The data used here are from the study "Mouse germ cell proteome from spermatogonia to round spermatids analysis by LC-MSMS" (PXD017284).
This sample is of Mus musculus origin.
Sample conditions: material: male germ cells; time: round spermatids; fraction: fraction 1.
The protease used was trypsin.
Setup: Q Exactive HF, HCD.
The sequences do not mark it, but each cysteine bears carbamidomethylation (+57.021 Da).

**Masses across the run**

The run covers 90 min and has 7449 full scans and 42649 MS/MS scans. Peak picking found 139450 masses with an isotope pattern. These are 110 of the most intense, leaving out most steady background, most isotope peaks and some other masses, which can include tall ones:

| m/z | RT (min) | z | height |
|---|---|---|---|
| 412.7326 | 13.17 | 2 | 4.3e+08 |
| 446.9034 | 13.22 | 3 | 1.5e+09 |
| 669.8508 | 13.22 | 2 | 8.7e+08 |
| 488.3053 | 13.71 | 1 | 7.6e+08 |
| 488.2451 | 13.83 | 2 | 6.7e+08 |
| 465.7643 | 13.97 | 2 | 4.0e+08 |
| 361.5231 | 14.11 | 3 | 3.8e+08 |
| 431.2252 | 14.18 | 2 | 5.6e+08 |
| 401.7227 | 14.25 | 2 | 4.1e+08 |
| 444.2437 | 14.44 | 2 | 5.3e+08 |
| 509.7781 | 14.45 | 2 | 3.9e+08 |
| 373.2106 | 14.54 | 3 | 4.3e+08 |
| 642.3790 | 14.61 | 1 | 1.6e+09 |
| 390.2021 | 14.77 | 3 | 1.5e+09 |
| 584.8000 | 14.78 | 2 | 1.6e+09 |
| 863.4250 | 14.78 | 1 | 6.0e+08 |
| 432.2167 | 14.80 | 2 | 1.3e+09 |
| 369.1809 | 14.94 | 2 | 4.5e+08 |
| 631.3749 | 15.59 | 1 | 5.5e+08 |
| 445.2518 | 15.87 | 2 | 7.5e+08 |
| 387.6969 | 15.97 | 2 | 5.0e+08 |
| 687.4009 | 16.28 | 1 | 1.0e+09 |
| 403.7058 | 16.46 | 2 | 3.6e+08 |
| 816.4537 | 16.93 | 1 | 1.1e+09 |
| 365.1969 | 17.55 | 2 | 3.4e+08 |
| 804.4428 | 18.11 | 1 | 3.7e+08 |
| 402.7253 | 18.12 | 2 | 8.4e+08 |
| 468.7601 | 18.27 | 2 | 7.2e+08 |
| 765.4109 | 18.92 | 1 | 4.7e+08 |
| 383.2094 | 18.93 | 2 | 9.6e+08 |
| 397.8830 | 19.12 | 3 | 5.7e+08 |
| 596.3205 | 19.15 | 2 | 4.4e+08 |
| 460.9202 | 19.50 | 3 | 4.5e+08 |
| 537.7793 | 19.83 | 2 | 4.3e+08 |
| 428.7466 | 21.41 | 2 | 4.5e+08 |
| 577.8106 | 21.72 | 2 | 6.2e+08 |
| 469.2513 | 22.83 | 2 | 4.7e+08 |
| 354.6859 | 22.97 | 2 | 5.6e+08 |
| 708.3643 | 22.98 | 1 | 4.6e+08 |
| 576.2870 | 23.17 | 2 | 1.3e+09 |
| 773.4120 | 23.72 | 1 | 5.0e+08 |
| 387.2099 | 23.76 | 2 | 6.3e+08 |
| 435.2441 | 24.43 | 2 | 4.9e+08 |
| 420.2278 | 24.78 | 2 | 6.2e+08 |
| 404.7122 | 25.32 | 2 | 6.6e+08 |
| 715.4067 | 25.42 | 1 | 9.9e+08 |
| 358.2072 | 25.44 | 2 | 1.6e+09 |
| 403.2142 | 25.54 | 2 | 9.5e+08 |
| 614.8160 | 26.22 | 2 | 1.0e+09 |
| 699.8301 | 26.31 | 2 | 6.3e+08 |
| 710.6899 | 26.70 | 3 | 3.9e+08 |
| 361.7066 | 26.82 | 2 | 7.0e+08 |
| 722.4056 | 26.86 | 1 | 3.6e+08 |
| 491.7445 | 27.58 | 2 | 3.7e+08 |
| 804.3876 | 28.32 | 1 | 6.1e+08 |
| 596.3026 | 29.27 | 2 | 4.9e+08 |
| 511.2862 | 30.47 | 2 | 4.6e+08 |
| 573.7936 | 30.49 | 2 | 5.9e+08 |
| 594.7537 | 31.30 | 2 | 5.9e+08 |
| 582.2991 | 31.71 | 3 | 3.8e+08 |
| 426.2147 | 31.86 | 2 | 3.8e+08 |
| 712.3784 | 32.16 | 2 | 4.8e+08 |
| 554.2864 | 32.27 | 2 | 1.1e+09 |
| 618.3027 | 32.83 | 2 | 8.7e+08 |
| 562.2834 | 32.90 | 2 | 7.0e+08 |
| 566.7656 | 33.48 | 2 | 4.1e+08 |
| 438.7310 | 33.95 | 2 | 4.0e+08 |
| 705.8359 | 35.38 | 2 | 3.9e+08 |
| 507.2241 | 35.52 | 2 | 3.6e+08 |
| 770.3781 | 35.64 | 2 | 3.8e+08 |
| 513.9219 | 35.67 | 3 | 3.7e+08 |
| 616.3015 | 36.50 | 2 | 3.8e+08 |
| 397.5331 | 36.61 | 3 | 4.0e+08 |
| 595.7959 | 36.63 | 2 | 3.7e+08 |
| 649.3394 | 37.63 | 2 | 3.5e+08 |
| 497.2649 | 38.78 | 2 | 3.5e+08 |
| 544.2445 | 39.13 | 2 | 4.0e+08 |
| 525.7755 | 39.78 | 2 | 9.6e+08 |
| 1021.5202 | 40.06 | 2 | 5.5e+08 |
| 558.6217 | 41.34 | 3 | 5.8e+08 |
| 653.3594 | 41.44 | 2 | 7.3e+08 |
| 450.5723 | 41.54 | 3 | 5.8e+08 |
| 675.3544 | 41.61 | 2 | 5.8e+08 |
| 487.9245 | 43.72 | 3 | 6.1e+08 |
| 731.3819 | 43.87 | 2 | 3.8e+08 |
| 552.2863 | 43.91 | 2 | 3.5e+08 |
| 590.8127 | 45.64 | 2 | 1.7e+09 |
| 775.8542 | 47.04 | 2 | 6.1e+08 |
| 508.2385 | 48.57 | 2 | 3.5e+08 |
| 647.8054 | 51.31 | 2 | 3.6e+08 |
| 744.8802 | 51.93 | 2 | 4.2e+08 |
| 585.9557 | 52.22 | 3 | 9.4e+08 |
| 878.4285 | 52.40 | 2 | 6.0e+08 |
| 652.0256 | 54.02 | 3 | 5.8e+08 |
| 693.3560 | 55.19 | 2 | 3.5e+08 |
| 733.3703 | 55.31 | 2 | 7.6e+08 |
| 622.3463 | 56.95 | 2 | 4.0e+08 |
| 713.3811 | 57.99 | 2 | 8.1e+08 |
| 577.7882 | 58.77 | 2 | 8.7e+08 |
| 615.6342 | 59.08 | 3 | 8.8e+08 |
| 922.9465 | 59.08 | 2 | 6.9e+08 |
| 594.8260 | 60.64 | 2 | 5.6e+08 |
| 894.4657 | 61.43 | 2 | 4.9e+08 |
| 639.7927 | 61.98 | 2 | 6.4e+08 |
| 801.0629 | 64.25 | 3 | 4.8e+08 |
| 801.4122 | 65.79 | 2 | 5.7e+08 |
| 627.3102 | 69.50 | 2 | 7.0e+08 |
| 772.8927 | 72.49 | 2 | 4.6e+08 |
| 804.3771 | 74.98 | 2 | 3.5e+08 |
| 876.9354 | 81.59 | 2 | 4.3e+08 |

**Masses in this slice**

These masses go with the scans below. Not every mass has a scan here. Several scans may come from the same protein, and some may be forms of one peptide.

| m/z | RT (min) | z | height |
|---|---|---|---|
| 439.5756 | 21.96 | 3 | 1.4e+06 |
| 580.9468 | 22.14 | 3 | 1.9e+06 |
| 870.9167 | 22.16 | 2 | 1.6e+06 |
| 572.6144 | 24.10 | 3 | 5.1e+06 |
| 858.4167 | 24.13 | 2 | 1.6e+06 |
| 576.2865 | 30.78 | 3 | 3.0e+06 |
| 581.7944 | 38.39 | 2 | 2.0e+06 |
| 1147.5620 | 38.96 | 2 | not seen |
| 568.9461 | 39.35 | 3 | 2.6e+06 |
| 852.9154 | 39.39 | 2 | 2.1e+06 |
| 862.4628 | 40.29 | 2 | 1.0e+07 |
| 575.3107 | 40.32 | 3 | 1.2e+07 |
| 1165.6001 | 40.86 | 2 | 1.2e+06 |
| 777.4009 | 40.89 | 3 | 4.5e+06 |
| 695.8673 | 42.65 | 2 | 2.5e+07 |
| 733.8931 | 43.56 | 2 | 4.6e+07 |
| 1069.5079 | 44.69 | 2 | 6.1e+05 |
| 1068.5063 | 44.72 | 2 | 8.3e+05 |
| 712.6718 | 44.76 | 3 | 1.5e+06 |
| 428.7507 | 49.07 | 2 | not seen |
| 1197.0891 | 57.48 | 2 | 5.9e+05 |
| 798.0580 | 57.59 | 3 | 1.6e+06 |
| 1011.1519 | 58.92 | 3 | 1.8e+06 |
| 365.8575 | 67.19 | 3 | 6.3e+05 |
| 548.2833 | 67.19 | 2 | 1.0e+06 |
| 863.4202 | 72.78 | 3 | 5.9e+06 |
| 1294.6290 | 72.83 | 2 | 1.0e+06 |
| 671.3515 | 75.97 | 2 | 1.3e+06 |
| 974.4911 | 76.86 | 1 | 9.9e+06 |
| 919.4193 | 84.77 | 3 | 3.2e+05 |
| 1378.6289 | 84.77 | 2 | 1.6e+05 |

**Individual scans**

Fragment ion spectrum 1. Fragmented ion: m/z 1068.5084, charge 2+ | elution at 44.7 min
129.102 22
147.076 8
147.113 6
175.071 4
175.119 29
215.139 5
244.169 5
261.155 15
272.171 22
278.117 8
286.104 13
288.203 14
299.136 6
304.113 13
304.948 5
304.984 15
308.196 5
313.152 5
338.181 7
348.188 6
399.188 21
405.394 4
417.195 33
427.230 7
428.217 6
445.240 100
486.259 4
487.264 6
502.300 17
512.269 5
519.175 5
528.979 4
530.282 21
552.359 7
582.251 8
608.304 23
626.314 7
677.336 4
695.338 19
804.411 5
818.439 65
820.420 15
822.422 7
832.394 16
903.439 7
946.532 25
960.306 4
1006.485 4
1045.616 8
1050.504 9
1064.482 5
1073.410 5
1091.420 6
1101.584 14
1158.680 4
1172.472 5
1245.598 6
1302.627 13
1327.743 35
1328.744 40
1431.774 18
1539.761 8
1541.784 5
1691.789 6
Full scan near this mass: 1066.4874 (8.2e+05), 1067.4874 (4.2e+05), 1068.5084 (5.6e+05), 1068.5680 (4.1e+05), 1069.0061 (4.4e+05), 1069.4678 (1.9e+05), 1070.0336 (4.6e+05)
Candidate: SSDGGDGEGSELVKPLYPSNK - 99%
From: Serine/threonine-protein kinase Nek4 (Nek4, Q9Z1J2)
Annotated peaks: 445.24 y4; 818.44 y7; 946.53 y8; 608.30 y5; 129.10 y1-H2O; 1431.77 y13; 502.30 int. KPLY; 261.16 y2; 147.08 a2; 1045.62 y9; 427.23 y4-H2O; 299.14 int. PSN; 1091.42 b12; 147.11 y1; 348.19 y3; 428.22 y4-NH3; 1691.79 b17; 1073.41 b12-H2O; 519.18 b6; 1172.47 b13-H2O; 1158.68 y10; 175.07 b2; 960.31 b11-H2O

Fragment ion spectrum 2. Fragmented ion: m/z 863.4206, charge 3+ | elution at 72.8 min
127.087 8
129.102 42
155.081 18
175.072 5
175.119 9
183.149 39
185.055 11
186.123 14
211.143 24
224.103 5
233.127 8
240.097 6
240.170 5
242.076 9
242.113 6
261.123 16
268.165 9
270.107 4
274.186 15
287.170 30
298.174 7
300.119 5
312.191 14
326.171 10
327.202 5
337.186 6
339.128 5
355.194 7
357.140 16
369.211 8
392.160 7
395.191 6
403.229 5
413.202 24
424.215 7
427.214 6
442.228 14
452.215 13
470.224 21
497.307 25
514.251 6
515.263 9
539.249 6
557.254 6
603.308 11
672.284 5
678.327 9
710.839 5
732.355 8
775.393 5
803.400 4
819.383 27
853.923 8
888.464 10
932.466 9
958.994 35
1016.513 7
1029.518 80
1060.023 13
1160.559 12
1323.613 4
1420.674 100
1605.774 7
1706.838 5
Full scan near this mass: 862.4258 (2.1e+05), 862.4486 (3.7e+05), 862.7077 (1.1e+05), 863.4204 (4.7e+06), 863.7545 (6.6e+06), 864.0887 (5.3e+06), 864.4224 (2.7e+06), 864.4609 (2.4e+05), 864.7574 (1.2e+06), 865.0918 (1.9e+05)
Candidate: DSGPLSDPITGKPYMPLSEAEEVR - 99%
From: ATP-dependent RNA helicase DHX30 (Dhx30, Q99PU8)
Annotated peaks: 1420.67 y12; 1029.52 y9; 183.15 int. PL-CO; 958.99 y17^2+; 287.17 int. TGK; 819.38 y7; 497.31 int. PITGK; 413.20 int. PLSD; 211.14 int. PL; 470.22 b5; 155.08 int. GP; 357.14 b4; 261.12 int. PY; 274.19 y2; 186.12 int. GK; 442.23 a5; 312.19 int. PIT; 1060.02 y19^2+; 452.22 b5-H2O; 1160.56 y10; 603.31 y5; 185.06 b2-H2O; 326.17 int. DPI; 932.47 y8; 175.12 y1; 268.17 int. GPL; 515.26 y9^2+; 242.08 b3-H2O; 127.09 int. GP-CO; 233.13 int. PY-CO; 853.92 y15^2+; 732.36 y6; 369.21 int. PITG; 355.19 int. SGPL; 298.17 int. PLS; 392.16 int. PYM; 1016.51 y18^2+; 242.11 int. SGP; 539.25 b6-H2O; 557.25 b6; 672.28 b7; 710.84 y12^2+; 1706.84 y15; 175.07 a2; 224.10 int. SGP-H2O; 403.23 y3; 339.13 b4-H2O; 300.12 int. SDP; 1323.61 y11; 803.40 y14^2+

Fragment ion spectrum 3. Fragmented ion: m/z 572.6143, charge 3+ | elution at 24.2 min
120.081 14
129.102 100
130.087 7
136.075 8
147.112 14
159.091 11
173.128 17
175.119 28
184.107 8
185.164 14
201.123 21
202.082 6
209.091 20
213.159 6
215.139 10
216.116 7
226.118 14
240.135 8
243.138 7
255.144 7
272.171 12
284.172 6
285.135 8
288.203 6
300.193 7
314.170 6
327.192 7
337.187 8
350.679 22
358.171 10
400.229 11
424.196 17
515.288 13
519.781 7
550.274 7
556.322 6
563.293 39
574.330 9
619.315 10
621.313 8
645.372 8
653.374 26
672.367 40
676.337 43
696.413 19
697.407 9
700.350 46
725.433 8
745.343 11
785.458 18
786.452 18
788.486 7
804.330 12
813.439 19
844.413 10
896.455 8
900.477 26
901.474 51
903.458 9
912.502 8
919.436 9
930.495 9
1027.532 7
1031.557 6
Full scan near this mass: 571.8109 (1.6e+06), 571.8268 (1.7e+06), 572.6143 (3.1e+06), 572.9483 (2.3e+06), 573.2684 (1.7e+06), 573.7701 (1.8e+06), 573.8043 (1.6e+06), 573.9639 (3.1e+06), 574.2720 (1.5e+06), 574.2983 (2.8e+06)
Candidate: KEESNTDVIHYQPR - 99%
From: Serine/threonine-protein kinase Nek4 (Nek4, Q9Z1J2)
Annotated peaks: 700.35 y5; 563.29 y4; 175.12 y1; 350.68 y5^2+; 813.44 y6; 272.17 y2; 804.33 b7; 400.23 y3; 136.08 Imm-Y; 240.14 b2-H2O; 912.50 y7; 1027.53 y8; 255.14 y2-NH3

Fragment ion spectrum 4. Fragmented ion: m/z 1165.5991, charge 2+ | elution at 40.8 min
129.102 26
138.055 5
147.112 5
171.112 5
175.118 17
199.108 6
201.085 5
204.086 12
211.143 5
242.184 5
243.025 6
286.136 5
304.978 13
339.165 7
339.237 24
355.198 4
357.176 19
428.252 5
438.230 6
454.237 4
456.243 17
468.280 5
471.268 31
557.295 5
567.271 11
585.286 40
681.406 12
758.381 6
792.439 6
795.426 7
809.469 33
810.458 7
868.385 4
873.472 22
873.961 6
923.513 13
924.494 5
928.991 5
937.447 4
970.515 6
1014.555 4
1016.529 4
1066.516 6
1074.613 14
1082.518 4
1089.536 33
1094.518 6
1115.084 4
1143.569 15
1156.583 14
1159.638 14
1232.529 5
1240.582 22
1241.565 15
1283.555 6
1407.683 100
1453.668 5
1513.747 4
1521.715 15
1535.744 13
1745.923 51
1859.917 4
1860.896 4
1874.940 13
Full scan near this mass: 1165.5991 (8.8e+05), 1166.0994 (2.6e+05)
Candidate: TPSAVEPLKPQEEDQPIPAQR - 99%
From: Serine/threonine-protein kinase Nek4 (Nek4, Q9Z1J2)
Annotated peaks: 1407.68 y12; 1745.92 y15; 585.29 b6; 809.47 y7; 471.27 y4; 339.24 int. PLK; 873.47 y15^2+; 357.18 b4; 456.24 b5; 175.12 y1; 1521.72 b14; 1156.58 p-H2O^2+; 923.51 b9; 1874.94 y16; 681.41 y6; 567.27 b6-H2O; 339.17 b4-H2O; 795.43 b8; 199.11 b2; 438.23 b5-H2O; 792.44 y7-NH3; 428.25 a5; 211.14 int. PL; 924.49 y8; 242.18 int. LK; 286.14 b3; 557.30 a6; 468.28 int. EPLK; 171.11 a2; 928.99 y16-H2O^2+; 454.24 y4-NH3; 355.20 int. PSAV; 1859.92 b17; 1115.08 y20^2+

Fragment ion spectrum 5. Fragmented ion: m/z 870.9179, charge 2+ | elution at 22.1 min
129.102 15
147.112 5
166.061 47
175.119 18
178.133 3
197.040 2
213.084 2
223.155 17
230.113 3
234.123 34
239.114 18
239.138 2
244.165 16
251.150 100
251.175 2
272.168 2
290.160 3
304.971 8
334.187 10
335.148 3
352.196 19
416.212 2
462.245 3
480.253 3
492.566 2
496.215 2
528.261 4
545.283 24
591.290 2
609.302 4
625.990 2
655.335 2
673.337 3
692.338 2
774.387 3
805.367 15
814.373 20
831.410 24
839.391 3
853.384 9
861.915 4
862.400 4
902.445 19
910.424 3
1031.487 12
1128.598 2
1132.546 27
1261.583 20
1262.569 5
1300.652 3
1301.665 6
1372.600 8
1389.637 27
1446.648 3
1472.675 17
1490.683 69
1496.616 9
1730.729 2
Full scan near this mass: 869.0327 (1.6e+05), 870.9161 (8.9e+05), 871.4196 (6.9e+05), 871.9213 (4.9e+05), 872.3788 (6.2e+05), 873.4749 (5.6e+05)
Candidate: IHTQETEAGTQPLCR - 99%
From: Leucine-rich repeat-containing protein 14 (Lrrc14, Q8VC16)
Annotated peaks: 251.15 b2; 1490.68 y13; 1132.55 y10; 1389.64 y12; 545.28 y4; 831.41 y7; 1261.58 y11; 814.37 y14^2+; 902.45 y8; 352.20 b3; 175.12 y1; 239.11 int. HT; 1472.68 y13-H2O; 223.16 a2; 805.37 y14-H2O^2+; 1031.49 y9; 334.19 b3-H2O; 1372.60 y12-NH3; 609.30 b5; 528.26 y4-NH3; 861.92 p-H2O^2+; 862.40 p-NH3^2+; 673.34 y5; 774.39 y6; 335.15 y2; 230.11 int. TQ; 480.25 b4; 462.25 b4-H2O; 839.39 b7; 910.42 b8; 416.21 y7^2+; 496.22 int. HTQE; 692.34 b6-H2O; 591.29 b5-H2O

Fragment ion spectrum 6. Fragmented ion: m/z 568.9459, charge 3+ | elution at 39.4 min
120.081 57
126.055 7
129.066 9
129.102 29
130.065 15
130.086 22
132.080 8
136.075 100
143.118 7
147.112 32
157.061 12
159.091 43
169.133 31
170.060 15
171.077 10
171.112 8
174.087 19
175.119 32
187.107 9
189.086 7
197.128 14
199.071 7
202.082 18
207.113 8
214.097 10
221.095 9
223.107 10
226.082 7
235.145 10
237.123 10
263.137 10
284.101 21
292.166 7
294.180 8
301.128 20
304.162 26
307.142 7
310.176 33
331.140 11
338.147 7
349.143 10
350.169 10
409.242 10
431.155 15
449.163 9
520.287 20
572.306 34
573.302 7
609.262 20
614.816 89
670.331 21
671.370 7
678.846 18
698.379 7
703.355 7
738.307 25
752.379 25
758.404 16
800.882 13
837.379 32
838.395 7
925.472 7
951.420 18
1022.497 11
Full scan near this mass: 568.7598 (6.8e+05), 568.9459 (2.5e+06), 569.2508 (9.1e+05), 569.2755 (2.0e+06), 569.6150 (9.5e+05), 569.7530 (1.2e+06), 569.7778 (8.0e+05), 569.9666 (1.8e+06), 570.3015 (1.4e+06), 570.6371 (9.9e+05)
Candidate: NSFQPVNSLREEER - 90%
From: RNA-binding protein 5 (Rbm5, Q91YE7)
Annotated peaks: 614.82 y10^2+; 120.08 Imm-F; 175.12 y1; 304.16 y2; 752.38 y12^2+; 670.33 y11-NH3^2+; 174.09 a2; 202.08 b2; 678.85 y11^2+; 331.14 b3-H2O
Probable co-eluting peptide: WNVEMESSR (2+), giving 301.13 b2; 609.26 y5; 738.31 y6; 837.38 y7; 951.42 y8

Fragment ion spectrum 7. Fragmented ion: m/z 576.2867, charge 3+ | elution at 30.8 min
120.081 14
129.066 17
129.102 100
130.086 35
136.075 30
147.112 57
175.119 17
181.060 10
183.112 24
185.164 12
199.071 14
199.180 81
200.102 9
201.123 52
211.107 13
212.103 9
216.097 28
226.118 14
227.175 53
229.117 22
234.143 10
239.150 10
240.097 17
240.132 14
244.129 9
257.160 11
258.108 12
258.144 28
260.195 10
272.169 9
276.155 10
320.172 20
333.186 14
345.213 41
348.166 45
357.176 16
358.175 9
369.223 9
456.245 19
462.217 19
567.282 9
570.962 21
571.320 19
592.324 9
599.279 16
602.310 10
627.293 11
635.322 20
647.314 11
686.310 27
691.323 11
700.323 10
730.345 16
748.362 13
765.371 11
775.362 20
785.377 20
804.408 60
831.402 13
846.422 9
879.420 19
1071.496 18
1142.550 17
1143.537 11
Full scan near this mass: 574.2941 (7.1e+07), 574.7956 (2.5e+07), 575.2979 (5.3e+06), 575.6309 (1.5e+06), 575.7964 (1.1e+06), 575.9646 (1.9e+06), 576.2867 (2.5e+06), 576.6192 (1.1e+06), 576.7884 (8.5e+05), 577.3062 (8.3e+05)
Candidate: KQFDAGTVNYEQPTK with an M+1 precursor - 99%
From: RNA-binding protein 5 (Rbm5, Q91YE7)
Annotated peaks: 129.10 y1-H2O; 147.11 y1; 345.21 y3; 130.09 y1-NH3; 136.08 Imm-Y; 258.14 int. GTV; 879.42 y7; 456.25 y4-NH3; 730.35 b7-H2O; 120.08 b2-H2O^2+; 240.13 b2-NH3; 748.36 b7; 627.29 b11^2+; 765.37 y6; 691.32 b12^2+; 257.16 b2; 647.31 b6; 602.31 y5; 239.15 b2-H2O

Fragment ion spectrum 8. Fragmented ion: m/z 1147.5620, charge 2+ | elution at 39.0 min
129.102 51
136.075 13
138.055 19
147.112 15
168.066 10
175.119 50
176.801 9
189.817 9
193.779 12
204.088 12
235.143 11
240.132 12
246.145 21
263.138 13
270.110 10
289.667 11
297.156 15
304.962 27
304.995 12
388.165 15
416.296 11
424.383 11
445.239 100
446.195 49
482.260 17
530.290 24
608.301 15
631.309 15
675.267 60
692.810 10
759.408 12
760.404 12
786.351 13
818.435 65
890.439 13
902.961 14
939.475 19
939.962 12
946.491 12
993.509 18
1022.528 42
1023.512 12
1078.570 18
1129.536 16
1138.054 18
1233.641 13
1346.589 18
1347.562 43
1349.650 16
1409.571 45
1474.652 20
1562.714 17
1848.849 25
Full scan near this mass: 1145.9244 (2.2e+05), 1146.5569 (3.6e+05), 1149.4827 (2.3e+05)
Candidate: RSSDGGDGEGSELVKPLYPSNK with an M+2 precursor - 90%
From: Serine/threonine-protein kinase Nek4 (Nek4, Q9Z1J2)
Annotated peaks: 445.24 y4; 818.44 y7; 675.27 b7; 129.10 y1-H2O; 446.20 b4; 1474.65 b15; 1138.05 p-NH3^2+; 1346.59 b14; 147.11 y1; 608.30 y5; 136.08 Imm-Y

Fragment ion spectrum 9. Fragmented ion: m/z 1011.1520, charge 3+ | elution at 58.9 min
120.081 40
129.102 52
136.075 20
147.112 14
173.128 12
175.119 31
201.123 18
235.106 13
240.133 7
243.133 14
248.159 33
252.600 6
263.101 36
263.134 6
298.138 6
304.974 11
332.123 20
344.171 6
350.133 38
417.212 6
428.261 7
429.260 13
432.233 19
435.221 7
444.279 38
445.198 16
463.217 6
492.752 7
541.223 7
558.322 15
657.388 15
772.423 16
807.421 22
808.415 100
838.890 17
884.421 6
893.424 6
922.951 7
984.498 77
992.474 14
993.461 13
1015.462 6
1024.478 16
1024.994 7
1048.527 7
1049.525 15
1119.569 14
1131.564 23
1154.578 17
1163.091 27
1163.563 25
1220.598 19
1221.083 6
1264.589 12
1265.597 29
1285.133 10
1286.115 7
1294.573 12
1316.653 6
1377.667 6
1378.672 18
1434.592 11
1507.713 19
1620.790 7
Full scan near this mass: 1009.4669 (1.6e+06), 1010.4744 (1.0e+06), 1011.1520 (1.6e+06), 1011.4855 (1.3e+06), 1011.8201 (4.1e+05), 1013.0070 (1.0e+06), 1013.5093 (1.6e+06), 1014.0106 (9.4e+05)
Candidate: FDSLEDSPEEREPLQKFPDDVNPVTK - 99%
From: Succinate dehydrogenase assembly factor 4, mitochondrial (Sdhaf4, Q8BTE0)
Annotated peaks: 984.50 y9; 129.10 y1-H2O; 120.08 Imm-F; 444.28 y4; 350.13 b3; 263.10 b2; 248.16 y2; 1163.09 y20^2+; 1131.56 y10; 332.12 b3-H2O; 1220.60 y21^2+; 201.12 int. SL; 1154.58 y20-NH3^2+; 1024.48 b17^2+; 772.42 y7; 558.32 y5; 657.39 y6; 1119.57 y19^2+; 147.11 y1; 243.13 int. LE; 235.11 a2; 173.13 int. SL-CO; 1434.59 b12; 541.22 int. PDDVN; 492.75 y9^2+; 435.22 y8-H2O^2+; 463.22 b4

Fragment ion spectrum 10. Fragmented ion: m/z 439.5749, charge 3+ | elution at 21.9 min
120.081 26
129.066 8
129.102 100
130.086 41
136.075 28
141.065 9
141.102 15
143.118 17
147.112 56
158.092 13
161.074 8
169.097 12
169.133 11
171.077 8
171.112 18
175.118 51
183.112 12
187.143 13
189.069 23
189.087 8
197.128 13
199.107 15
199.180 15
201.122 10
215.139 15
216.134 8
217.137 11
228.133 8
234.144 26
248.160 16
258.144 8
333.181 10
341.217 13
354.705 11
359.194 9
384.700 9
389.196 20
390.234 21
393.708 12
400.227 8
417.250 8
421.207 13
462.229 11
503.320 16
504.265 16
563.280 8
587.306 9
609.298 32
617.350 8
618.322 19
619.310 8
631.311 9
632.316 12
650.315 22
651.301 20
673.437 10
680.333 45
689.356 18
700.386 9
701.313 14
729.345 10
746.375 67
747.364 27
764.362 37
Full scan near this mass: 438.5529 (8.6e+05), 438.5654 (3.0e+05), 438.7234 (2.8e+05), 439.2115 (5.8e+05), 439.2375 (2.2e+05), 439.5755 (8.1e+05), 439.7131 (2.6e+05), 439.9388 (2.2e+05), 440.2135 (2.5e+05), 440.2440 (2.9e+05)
Candidate: RKDEN(deam)GILGVSK - 95%
From: THO complex subunit 2 (Thoc2l, E9Q5E2)
Annotated peaks: 129.10 y1-H2O; 147.11 y1; 130.09 y1-NH3; 234.14 y2; 390.23 y4; 503.32 y5; 701.31 b6; 673.44 y7; 400.23 b3; 216.13 y2-H2O

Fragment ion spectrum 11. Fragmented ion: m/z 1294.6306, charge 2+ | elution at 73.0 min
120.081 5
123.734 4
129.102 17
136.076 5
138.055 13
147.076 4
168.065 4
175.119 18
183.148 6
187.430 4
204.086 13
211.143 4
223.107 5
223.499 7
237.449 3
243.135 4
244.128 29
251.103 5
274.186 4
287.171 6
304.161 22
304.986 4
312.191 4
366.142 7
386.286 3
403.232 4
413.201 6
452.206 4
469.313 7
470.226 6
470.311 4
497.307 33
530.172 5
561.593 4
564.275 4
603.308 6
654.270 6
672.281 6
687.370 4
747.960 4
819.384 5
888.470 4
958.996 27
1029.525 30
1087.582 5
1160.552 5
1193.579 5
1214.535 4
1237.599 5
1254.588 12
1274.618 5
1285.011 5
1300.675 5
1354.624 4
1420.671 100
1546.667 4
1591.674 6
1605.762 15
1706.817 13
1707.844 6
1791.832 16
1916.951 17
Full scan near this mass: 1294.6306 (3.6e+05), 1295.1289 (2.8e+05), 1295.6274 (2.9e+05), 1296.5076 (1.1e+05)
The same neutral mass as scan 2, at another charge and at about the same time. The peaks in common include that scan's y3, y5, y7, y9, y10, y12, y15 and y17^2+.
Candidate: DSGPLSDPITGKPYMPLSEAEEVR - 99%
From: ATP-dependent RNA helicase DHX30 (Dhx30, Q99PU8)
Annotated peaks: 1420.67 y12; 497.31 int. PITGK; 1029.53 y9; 959.00 y17^2+; 175.12 y1; 1916.95 y17; 1605.76 y14; 1706.82 y15; 672.28 b7; 654.27 b7-H2O; 413.20 int. PLSD; 470.23 b5; 183.15 int. PL-CO; 287.17 int. TGK; 603.31 y5; 819.38 y7; 1160.55 y10; 136.08 Imm-Y; 1193.58 y22^2+; 312.19 int. PIT; 211.14 int. PL; 403.23 y3; 274.19 y2; 452.21 b5-H2O

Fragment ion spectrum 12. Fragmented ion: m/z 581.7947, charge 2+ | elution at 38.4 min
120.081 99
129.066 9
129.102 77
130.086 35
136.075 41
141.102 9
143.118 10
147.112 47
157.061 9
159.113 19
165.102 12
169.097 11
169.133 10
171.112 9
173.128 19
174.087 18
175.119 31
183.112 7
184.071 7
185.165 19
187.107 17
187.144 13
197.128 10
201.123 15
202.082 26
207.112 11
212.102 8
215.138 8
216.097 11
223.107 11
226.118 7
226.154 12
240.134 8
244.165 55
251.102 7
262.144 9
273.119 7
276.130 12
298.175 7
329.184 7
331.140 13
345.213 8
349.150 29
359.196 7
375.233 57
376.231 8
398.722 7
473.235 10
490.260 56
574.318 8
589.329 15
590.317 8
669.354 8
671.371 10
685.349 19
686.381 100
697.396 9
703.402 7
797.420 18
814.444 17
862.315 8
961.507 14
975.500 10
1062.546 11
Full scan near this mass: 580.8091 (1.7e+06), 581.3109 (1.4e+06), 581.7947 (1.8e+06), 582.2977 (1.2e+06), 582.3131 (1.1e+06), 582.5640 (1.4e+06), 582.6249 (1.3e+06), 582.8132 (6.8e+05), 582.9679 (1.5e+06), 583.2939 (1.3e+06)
Candidate: NSFQPVN(deam)SLR - 98%
From: RNA-binding protein 5 (Rbm5, Q91YE7)
Annotated peaks: 686.38 y6; 120.08 Imm-F; 375.23 y3; 490.26 y4; 175.12 y1; 349.15 b3; 202.08 b2; 173.13 int. SL-CO; 174.09 a2; 797.42 y7-NH3; 814.44 y7; 201.12 int. SL; 589.33 y5; 961.51 y8; 331.14 b3-H2O; 473.24 y4-NH3; 169.13 int. PV-CO; 197.13 int. PV; 669.35 y6-NH3; 398.72 y7-H2O^2+; 184.07 b2-H2O; 226.12 int. QP; 183.11 int. SL-H2O

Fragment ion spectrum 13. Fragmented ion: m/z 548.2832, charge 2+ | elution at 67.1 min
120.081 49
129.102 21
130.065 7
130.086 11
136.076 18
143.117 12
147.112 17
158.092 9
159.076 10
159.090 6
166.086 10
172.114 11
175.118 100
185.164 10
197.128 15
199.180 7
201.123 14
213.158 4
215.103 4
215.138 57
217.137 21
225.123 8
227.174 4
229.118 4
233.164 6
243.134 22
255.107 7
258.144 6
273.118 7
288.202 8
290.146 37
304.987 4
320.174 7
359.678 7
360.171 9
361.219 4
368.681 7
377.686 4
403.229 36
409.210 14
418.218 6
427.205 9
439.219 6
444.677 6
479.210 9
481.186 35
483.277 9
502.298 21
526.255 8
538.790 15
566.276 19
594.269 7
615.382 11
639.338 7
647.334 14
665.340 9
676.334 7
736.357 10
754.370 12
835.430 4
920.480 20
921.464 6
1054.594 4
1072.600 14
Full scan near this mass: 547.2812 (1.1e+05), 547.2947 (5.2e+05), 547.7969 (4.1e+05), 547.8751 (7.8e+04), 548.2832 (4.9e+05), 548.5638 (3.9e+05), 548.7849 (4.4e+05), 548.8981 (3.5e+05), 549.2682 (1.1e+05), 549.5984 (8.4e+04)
Candidate: EIVDLVLDR plus an aluminium ion in place of three protons (+23.958 Da), site not determined - 90%
From: Tubulin alpha-3 chain (Tuba3a, P05214)
Annotated peaks: 175.12 y1; 215.14 a2; 290.15 y2; 403.23 y3; 481.19 b4; 243.13 b2; 502.30 y4; 566.28 a5; 201.12 int. LD-CO; 754.37 y6; 615.38 y5; 736.36 y6-H2O; 185.16 int. IV-CO; 158.09 y1-NH3; 225.12 b2-H2O; 273.12 y2-NH3; 368.68 y6-H2O^2+; 594.27 b5; 418.22 y7-H2O^2+; 377.69 y6^2+; 835.43 y7-H2O; 229.12 int. LD; 213.16 int. IV

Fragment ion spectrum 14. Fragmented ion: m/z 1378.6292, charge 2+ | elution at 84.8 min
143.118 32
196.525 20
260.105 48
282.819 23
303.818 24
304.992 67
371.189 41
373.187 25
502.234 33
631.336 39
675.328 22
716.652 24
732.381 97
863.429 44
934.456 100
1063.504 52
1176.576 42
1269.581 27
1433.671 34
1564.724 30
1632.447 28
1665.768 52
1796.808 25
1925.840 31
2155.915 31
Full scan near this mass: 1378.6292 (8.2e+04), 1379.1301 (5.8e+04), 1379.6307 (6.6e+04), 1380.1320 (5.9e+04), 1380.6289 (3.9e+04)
Candidate: MAGIEVTEEMTMEQLEAMTGGEQLK - 99%
From: THO complex subunit 2 (Thoc2l, E9Q5E2)
Annotated peaks: 934.46 y9; 732.38 y7; 1063.50 y10; 1665.77 y15; 260.11 b3; 863.43 y8; 1176.58 y11; 371.19 int. EQL; 631.34 y6; 1433.67 y13; 502.23 b5; 2155.92 y19; 1925.84 y17; 1564.72 y14; 373.19 b4; 1796.81 y16

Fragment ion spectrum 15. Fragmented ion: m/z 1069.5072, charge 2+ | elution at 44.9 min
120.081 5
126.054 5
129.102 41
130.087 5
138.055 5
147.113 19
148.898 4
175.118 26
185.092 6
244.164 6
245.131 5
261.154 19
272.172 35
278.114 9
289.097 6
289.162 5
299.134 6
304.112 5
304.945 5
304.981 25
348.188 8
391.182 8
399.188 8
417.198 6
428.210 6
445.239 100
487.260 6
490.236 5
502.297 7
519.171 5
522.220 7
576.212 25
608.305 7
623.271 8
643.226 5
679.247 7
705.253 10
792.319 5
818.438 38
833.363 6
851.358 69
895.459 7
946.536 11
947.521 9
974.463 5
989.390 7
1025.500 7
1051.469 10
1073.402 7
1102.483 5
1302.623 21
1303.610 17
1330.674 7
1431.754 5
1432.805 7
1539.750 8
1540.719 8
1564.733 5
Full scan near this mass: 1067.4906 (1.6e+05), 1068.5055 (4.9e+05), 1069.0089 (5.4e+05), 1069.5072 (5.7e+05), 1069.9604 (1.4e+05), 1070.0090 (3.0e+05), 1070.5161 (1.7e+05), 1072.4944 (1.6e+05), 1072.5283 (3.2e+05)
Candidate: SSDGGDGEGSELVKPLYPSNK with an M+2 precursor - 90%
From: Serine/threonine-protein kinase Nek4 (Nek4, Q9Z1J2)
Annotated peaks: 445.24 y4; 129.10 y1-H2O; 818.44 y7; 261.15 y2; 147.11 y1; 946.54 y8; 348.19 y3; 1073.40 b12-H2O; 608.31 y5; 895.46 y17^2+; 428.21 y4-NH3; 299.13 int. PSN; 130.09 y1-NH3; 519.17 b6

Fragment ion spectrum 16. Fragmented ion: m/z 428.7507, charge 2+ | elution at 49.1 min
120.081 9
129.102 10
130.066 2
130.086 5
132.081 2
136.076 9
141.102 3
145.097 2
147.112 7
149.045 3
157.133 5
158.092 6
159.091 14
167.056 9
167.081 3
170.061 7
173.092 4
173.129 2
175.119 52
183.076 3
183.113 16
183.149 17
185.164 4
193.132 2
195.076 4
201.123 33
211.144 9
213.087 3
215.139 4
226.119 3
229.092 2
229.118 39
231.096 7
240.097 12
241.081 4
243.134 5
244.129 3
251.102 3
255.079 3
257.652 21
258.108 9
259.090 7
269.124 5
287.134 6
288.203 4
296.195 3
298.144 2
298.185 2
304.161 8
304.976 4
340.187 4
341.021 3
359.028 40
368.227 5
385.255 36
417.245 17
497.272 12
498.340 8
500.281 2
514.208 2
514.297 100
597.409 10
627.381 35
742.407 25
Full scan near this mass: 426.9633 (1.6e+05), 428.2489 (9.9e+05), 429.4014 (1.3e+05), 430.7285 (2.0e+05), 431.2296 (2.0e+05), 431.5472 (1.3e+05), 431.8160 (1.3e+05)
Candidate: no reliable match

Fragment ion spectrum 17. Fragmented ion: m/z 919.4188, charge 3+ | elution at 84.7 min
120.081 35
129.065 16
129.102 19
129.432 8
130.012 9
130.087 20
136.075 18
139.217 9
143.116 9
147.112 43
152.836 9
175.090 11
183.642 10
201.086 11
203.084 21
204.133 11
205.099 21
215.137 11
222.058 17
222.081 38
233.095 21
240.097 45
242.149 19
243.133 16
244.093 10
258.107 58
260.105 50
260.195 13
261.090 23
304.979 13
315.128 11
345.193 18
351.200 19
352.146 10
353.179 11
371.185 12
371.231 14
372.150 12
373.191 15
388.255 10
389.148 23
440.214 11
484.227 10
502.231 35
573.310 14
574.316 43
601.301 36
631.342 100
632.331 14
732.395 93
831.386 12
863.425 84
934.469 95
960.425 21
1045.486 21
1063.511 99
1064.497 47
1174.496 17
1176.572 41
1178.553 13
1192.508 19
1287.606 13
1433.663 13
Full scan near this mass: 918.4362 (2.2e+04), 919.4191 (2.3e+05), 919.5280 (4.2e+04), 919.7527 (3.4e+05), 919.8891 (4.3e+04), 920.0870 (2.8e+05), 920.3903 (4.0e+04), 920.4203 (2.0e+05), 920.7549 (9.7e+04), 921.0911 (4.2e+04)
Same neutral mass as scan 14, in a different charge state and at about the same time. Recurring here: scan 14's b4, b5, y6, y7, y8, y9, y10 and y11.
Candidate: MAGIEVTEEMTMEQLEAMTGGEQLK - 99%
From: THO complex subunit 2 (Thoc2l, E9Q5E2)
Annotated peaks: 631.34 y6; 1063.51 y10; 934.47 y9; 732.40 y7; 863.43 y8; 258.11 int. EQ; 260.11 b3; 240.10 int. EQ-H2O; 574.32 y5; 147.11 y1; 1176.57 y11; 601.30 b6; 502.23 b5; 261.09 int. EM; 389.15 int. MEQ; 205.10 int. MT-CO; 203.08 b2; 960.43 b9; 233.10 int. MT; 1045.49 y10-H2O; 130.09 y1-NH3; 242.15 int. QL; 129.10 y1-H2O; 1192.51 b11; 345.19 a4; 1174.50 b11-H2O; 243.13 int. IE; 129.07 int. AG; 373.19 b4; 371.23 y3-NH3; 1287.61 y12-NH3; 260.20 y2; 372.15 int. GGEQ; 831.39 b8; 201.09 int. EA; 215.14 int. IE-CO; 315.13 int. GEQ; 175.09 a2; 244.09 int. GGE; 388.26 y3; 484.23 b5-H2O

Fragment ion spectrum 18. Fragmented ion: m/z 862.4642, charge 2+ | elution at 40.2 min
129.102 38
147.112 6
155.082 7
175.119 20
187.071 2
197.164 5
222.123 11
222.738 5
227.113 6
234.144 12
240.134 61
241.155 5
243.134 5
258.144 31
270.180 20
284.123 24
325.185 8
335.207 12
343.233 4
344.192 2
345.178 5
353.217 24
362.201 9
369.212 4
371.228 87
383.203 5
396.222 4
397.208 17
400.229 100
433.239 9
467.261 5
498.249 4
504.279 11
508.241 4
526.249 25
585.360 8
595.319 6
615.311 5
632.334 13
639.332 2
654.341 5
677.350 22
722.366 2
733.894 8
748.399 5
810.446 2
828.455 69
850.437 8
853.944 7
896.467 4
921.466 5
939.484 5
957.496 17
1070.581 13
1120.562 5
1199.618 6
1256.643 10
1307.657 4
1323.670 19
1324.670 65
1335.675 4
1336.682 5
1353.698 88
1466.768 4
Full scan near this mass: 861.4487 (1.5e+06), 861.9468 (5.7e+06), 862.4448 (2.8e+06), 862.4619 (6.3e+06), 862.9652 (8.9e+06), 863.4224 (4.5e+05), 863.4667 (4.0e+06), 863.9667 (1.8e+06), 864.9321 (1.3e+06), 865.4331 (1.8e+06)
Candidate: EKLPGELEPVQAAQSK - 99%
From: Eukaryotic translation initiation factor 3 subunit G (Eif3g, Q9Z1D1)
Annotated peaks: 1353.70 y13; 371.23 b3; 828.46 y8; 240.13 b2-H2O; 129.10 y1-H2O; 258.14 b2; 526.25 int. PGELE; 284.12 int. PGE; 353.22 b3-H2O; 677.35 y13^2+; 957.50 y9; 397.21 int. LPGE; 1070.58 y10; 632.33 y6; 234.14 y2; 504.28 y5; 1256.64 y12; 433.24 y4; 362.20 y3; 325.19 int. PVQ; 733.89 y14^2+; 155.08 int. PG; 853.94 p-NH3^2+; 147.11 y1; 595.32 int. PVQAAQ; 1199.62 y11; 467.26 int. PVQAA; 654.34 b6; 345.18 y3-NH3; 939.48 y9-H2O; 1336.68 y13-NH3; 615.31 y6-NH3; 243.13 int. EL; 396.22 int. PVQA; 1466.77 y14; 343.23 a3; 896.47 b8; 1335.68 y13-H2O; 810.45 y8-H2O; 344.19 y3-H2O; 187.07 int. GE

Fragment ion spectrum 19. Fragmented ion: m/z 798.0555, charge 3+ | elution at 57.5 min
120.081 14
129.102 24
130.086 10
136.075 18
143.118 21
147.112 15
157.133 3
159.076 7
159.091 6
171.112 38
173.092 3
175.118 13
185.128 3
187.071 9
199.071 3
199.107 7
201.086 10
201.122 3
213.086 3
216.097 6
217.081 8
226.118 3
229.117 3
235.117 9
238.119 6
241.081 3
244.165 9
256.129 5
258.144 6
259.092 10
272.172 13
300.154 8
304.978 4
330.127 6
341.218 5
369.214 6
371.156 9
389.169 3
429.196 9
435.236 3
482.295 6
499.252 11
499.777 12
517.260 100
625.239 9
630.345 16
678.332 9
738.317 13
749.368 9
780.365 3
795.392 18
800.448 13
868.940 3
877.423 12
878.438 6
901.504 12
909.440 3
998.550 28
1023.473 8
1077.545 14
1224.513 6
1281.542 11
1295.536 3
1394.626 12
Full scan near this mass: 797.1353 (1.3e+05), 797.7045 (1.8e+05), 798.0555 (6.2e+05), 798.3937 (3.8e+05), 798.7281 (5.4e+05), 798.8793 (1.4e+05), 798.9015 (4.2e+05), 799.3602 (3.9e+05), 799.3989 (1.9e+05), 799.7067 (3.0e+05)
Candidate: VAEEVEPHCTELPTGIIPGSEK - 90%
From: Serine/threonine-protein kinase Nek4 (Nek4, Q9Z1J2)
Annotated peaks: 517.26 y5; 171.11 b2; 998.55 y10; 129.10 y1-H2O; 143.12 a2; 630.35 y6; 147.11 y1; 800.45 y8; 738.32 int. PHCTEL; 901.50 y9; 499.78 y10^2+; 1394.63 b12; 1281.54 b11; 499.25 y5-H2O; 201.09 int. AE; 130.09 y1-NH3; 259.09 int. EE; 235.12 int. PH; 625.24 int. PHCTE; 371.16 int. PGSE; 429.20 b4; 217.08 int. SE; 300.15 b3; 199.11 int. PT; 159.08 int. TG; 482.30 int. PTGII; 258.14 y2-H2O; 369.21 int. LPTG; 238.12 int. PTG-H2O; 330.13 int. AEE; 256.13 int. PTG; 229.12 int. EV; 199.07 int. SE-H2O; 241.08 int. EE-H2O; 173.09 y3-H2O^2+; 201.12 int. EV-CO

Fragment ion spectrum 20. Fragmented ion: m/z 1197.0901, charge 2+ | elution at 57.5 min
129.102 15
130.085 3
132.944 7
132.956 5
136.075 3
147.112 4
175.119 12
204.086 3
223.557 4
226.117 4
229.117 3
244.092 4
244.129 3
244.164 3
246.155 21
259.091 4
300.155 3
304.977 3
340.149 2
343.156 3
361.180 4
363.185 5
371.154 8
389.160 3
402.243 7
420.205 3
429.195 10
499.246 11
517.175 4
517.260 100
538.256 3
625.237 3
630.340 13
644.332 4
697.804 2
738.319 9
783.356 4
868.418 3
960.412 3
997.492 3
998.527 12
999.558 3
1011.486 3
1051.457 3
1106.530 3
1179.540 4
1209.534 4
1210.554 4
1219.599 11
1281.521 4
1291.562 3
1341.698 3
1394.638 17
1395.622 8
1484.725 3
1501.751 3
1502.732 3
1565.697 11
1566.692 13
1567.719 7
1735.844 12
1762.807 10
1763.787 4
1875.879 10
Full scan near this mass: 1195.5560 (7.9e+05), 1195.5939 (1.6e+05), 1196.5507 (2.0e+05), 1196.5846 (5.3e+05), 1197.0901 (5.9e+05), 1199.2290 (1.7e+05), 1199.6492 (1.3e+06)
Candidate: VAEEVEPHCTELPTGIIPGSEK with an M+1 precursor - 99%
From: Serine/threonine-protein kinase Nek4 (Nek4, Q9Z1J2)
Annotated peaks: 517.26 y5; 1394.64 b12; 129.10 y1-H2O; 630.34 y6; 1735.84 y16; 998.53 y10; 499.25 y5-H2O; 429.20 b4; 1875.88 b17; 1762.81 b16; 738.32 int. PHCTEL; 371.15 int. PGSE; 363.19 y3; 1281.52 b11; 147.11 y1; 259.09 int. EE; 625.24 int. PHCTE; 229.12 int. EV; 1051.46 b9; 1501.75 y14; 1484.73 y14-NH3; 420.21 y4; 130.09 y1-NH3; 1341.70 y13; 868.42 y16^2+; 300.16 b3; 697.80 b12^2+

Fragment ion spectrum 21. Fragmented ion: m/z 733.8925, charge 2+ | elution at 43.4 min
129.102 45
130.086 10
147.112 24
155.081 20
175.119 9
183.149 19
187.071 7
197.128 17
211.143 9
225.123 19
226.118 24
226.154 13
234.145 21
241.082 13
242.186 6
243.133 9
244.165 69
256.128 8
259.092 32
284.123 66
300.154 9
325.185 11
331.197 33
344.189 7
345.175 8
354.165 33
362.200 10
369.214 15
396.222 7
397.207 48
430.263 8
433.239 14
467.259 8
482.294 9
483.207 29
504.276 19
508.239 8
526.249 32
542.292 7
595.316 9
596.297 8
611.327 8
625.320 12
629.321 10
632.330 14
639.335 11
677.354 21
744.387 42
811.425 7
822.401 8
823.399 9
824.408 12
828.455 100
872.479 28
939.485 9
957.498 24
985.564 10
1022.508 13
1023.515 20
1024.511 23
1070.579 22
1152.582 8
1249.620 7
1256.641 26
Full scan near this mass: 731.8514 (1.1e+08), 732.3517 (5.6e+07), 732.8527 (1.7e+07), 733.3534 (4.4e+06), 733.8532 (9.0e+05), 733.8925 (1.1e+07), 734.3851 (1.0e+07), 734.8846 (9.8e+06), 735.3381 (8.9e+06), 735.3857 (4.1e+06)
Against scan 18, this peptide measures about 257.14 Da lighter. Recurring here: that scan's y4, y5, y6, y8, y9, y10, y12 and y13^2+. Moved by the same mass: scan 18's b6 to 397.21 (b4 here), b8 to 639.34 (b6 here).
Candidate: LPGELEPVQAAQSK - 99%
From: Eukaryotic translation initiation factor 3 subunit G (Eif3g, Q9Z1D1)
Annotated peaks: 828.46 y8; 284.12 int. PGE; 397.21 b4; 129.10 y1-H2O; 526.25 int. PGELE; 1256.64 y12; 957.50 y9; 147.11 y1; 1070.58 y10; 234.15 y2; 677.35 y13^2+; 504.28 y5; 183.15 a2; 369.21 a4; 433.24 y4; 632.33 y6; 325.19 int. PVQ; 639.34 b6; 362.20 y3; 130.09 y1-NH3; 300.15 int. GEL; 595.32 int. PVQAAQ; 211.14 b2; 939.49 y9-H2O; 345.18 y3-NH3; 467.26 int. PVQAA; 344.19 y3-H2O; 396.22 int. PVQA; 811.43 y8-NH3

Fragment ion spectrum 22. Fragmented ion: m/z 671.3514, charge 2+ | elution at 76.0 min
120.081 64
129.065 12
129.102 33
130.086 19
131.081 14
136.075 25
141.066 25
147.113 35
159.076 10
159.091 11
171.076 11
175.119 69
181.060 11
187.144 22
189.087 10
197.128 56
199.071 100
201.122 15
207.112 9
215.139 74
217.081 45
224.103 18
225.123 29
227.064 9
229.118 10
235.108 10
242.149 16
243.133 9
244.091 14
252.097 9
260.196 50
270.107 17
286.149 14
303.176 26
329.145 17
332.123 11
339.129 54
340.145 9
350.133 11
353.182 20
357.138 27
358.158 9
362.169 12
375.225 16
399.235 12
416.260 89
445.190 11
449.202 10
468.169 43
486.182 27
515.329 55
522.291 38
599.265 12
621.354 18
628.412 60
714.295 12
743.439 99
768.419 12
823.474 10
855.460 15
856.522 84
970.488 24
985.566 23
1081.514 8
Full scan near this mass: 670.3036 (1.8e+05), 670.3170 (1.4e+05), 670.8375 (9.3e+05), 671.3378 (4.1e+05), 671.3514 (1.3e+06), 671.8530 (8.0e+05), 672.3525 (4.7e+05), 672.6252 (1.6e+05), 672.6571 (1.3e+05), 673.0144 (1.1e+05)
Candidate: (pyro)-QSASELDLVLQR - 99%
From: Vesicle transport protein USE1 (Use1, Q9CQ56)
Annotated peaks: 199.07 b2; 743.44 y6; 416.26 y3; 856.52 y7; 215.14 int. EL-CO; 175.12 y1; 628.41 y5; 515.33 y4; 339.13 b4-H2O; 217.08 int. SE; 468.17 b5-H2O; 225.12 int. EL-H2O; 357.14 b4; 486.18 b5; 303.18 y2; 141.07 int. SA-H2O; 985.57 y8; 270.11 b3; 329.15 a4; 242.15 int. LQ; 201.12 int. LD-CO; 286.15 y2-NH3; 131.08 int. SA-CO; 399.24 y3-NH3; 714.30 b7; 599.27 b6; 171.08 a2; 181.06 b2-H2O; 445.19 int. SELD; 229.12 int. LD; 159.08 int. SA; 189.09 int. SE-CO; 358.16 int. ELD; 243.13 int. EL; 252.10 b3-H2O

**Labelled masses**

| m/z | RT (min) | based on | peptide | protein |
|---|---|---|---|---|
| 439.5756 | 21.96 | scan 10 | RKDEN(deam)GILGVSK | Thoc2l |
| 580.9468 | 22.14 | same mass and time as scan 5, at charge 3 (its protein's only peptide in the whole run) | IHTQETEAGTQPLCR | Lrrc14 (rests on one peptide) |
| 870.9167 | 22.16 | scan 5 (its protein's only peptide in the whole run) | IHTQETEAGTQPLCR | Lrrc14 (rests on one peptide) |
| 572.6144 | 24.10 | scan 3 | KEESNTDVIHYQPR | Nek4 |
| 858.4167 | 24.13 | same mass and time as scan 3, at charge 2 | KEESNTDVIHYQPR | Nek4 |
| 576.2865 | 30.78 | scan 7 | KQFDAGTVNYEQPTK with an M+1 precursor | Rbm5 |
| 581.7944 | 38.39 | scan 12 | NSFQPVN(deam)SLR | Rbm5 |
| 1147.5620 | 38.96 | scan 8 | RSSDGGDGEGSELVKPLYPSNK with an M+2 precursor | Nek4 |
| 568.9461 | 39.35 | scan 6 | NSFQPVNSLREEER | Rbm5 |
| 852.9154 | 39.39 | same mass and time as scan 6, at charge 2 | NSFQPVNSLREEER | Rbm5 |
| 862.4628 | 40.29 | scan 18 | EKLPGELEPVQAAQSK | Eif3g |
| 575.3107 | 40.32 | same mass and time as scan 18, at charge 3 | EKLPGELEPVQAAQSK | Eif3g |
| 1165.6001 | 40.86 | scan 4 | TPSAVEPLKPQEEDQPIPAQR | Nek4 |
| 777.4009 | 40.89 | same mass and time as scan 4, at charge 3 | TPSAVEPLKPQEEDQPIPAQR | Nek4 |
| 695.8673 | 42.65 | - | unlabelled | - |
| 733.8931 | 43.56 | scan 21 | LPGELEPVQAAQSK | Eif3g |
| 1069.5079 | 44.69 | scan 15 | SSDGGDGEGSELVKPLYPSNK with an M+2 precursor | Nek4 |
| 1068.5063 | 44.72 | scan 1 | SSDGGDGEGSELVKPLYPSNK | Nek4 |
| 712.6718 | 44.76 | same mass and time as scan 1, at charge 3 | SSDGGDGEGSELVKPLYPSNK | Nek4 |
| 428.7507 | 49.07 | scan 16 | unlabelled | - |
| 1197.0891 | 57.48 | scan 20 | VAEEVEPHCTELPTGIIPGSEK with an M+1 precursor | Nek4 |
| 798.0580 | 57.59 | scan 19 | VAEEVEPHCTELPTGIIPGSEK | Nek4 |
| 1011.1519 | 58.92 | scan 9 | FDSLEDSPEEREPLQKFPDDVNPVTK | Sdhaf4 |
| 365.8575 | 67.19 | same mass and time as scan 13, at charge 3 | EIVDLVLDR, carrying an aluminium ion in place of three protons (+23.958 Da) at an undetermined site | Tuba3a |
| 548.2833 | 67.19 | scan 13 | EIVDLVLDR plus an aluminium ion in place of three protons (+23.958 Da), site not determined | Tuba3a |
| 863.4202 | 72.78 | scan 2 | DSGPLSDPITGKPYMPLSEAEEVR | Dhx30 |
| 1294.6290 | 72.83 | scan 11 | DSGPLSDPITGKPYMPLSEAEEVR | Dhx30 |
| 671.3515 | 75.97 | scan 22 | (pyro)-QSASELDLVLQR | Use1 |
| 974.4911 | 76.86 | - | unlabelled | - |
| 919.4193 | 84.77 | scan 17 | MAGIEVTEEMTMEQLEAMTGGEQLK | Thoc2l |
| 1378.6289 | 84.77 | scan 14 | MAGIEVTEEMTMEQLEAMTGGEQLK | Thoc2l |

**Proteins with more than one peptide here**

- Scans 1, 3, 4, 8, 15, 19 and 20: 5 peptides of Serine/threonine-protein kinase Nek4 (Nek4, Q9Z1J2). These scans cover residues 298-311, 428-449, 582-602 and 704-725 of its 792 residues.
- Scans 6, 7 and 12: 3 peptides of RNA-binding protein 5 (Rbm5, Q91YE7). These scans cover residues 560-573 and 724-738 of its 815 residues.
- Scans 10, 14 and 17: 2 peptides of THO complex subunit 2 (Thoc2l, E9Q5E2). These scans cover residues 686-710 and 1498-1509 of its 1589 residues.
- Scans 18 and 21: 2 peptides of Eukaryotic translation initiation factor 3 subunit G (Eif3g, Q9Z1D1). These scans cover residues 194-209 of its 320 residues.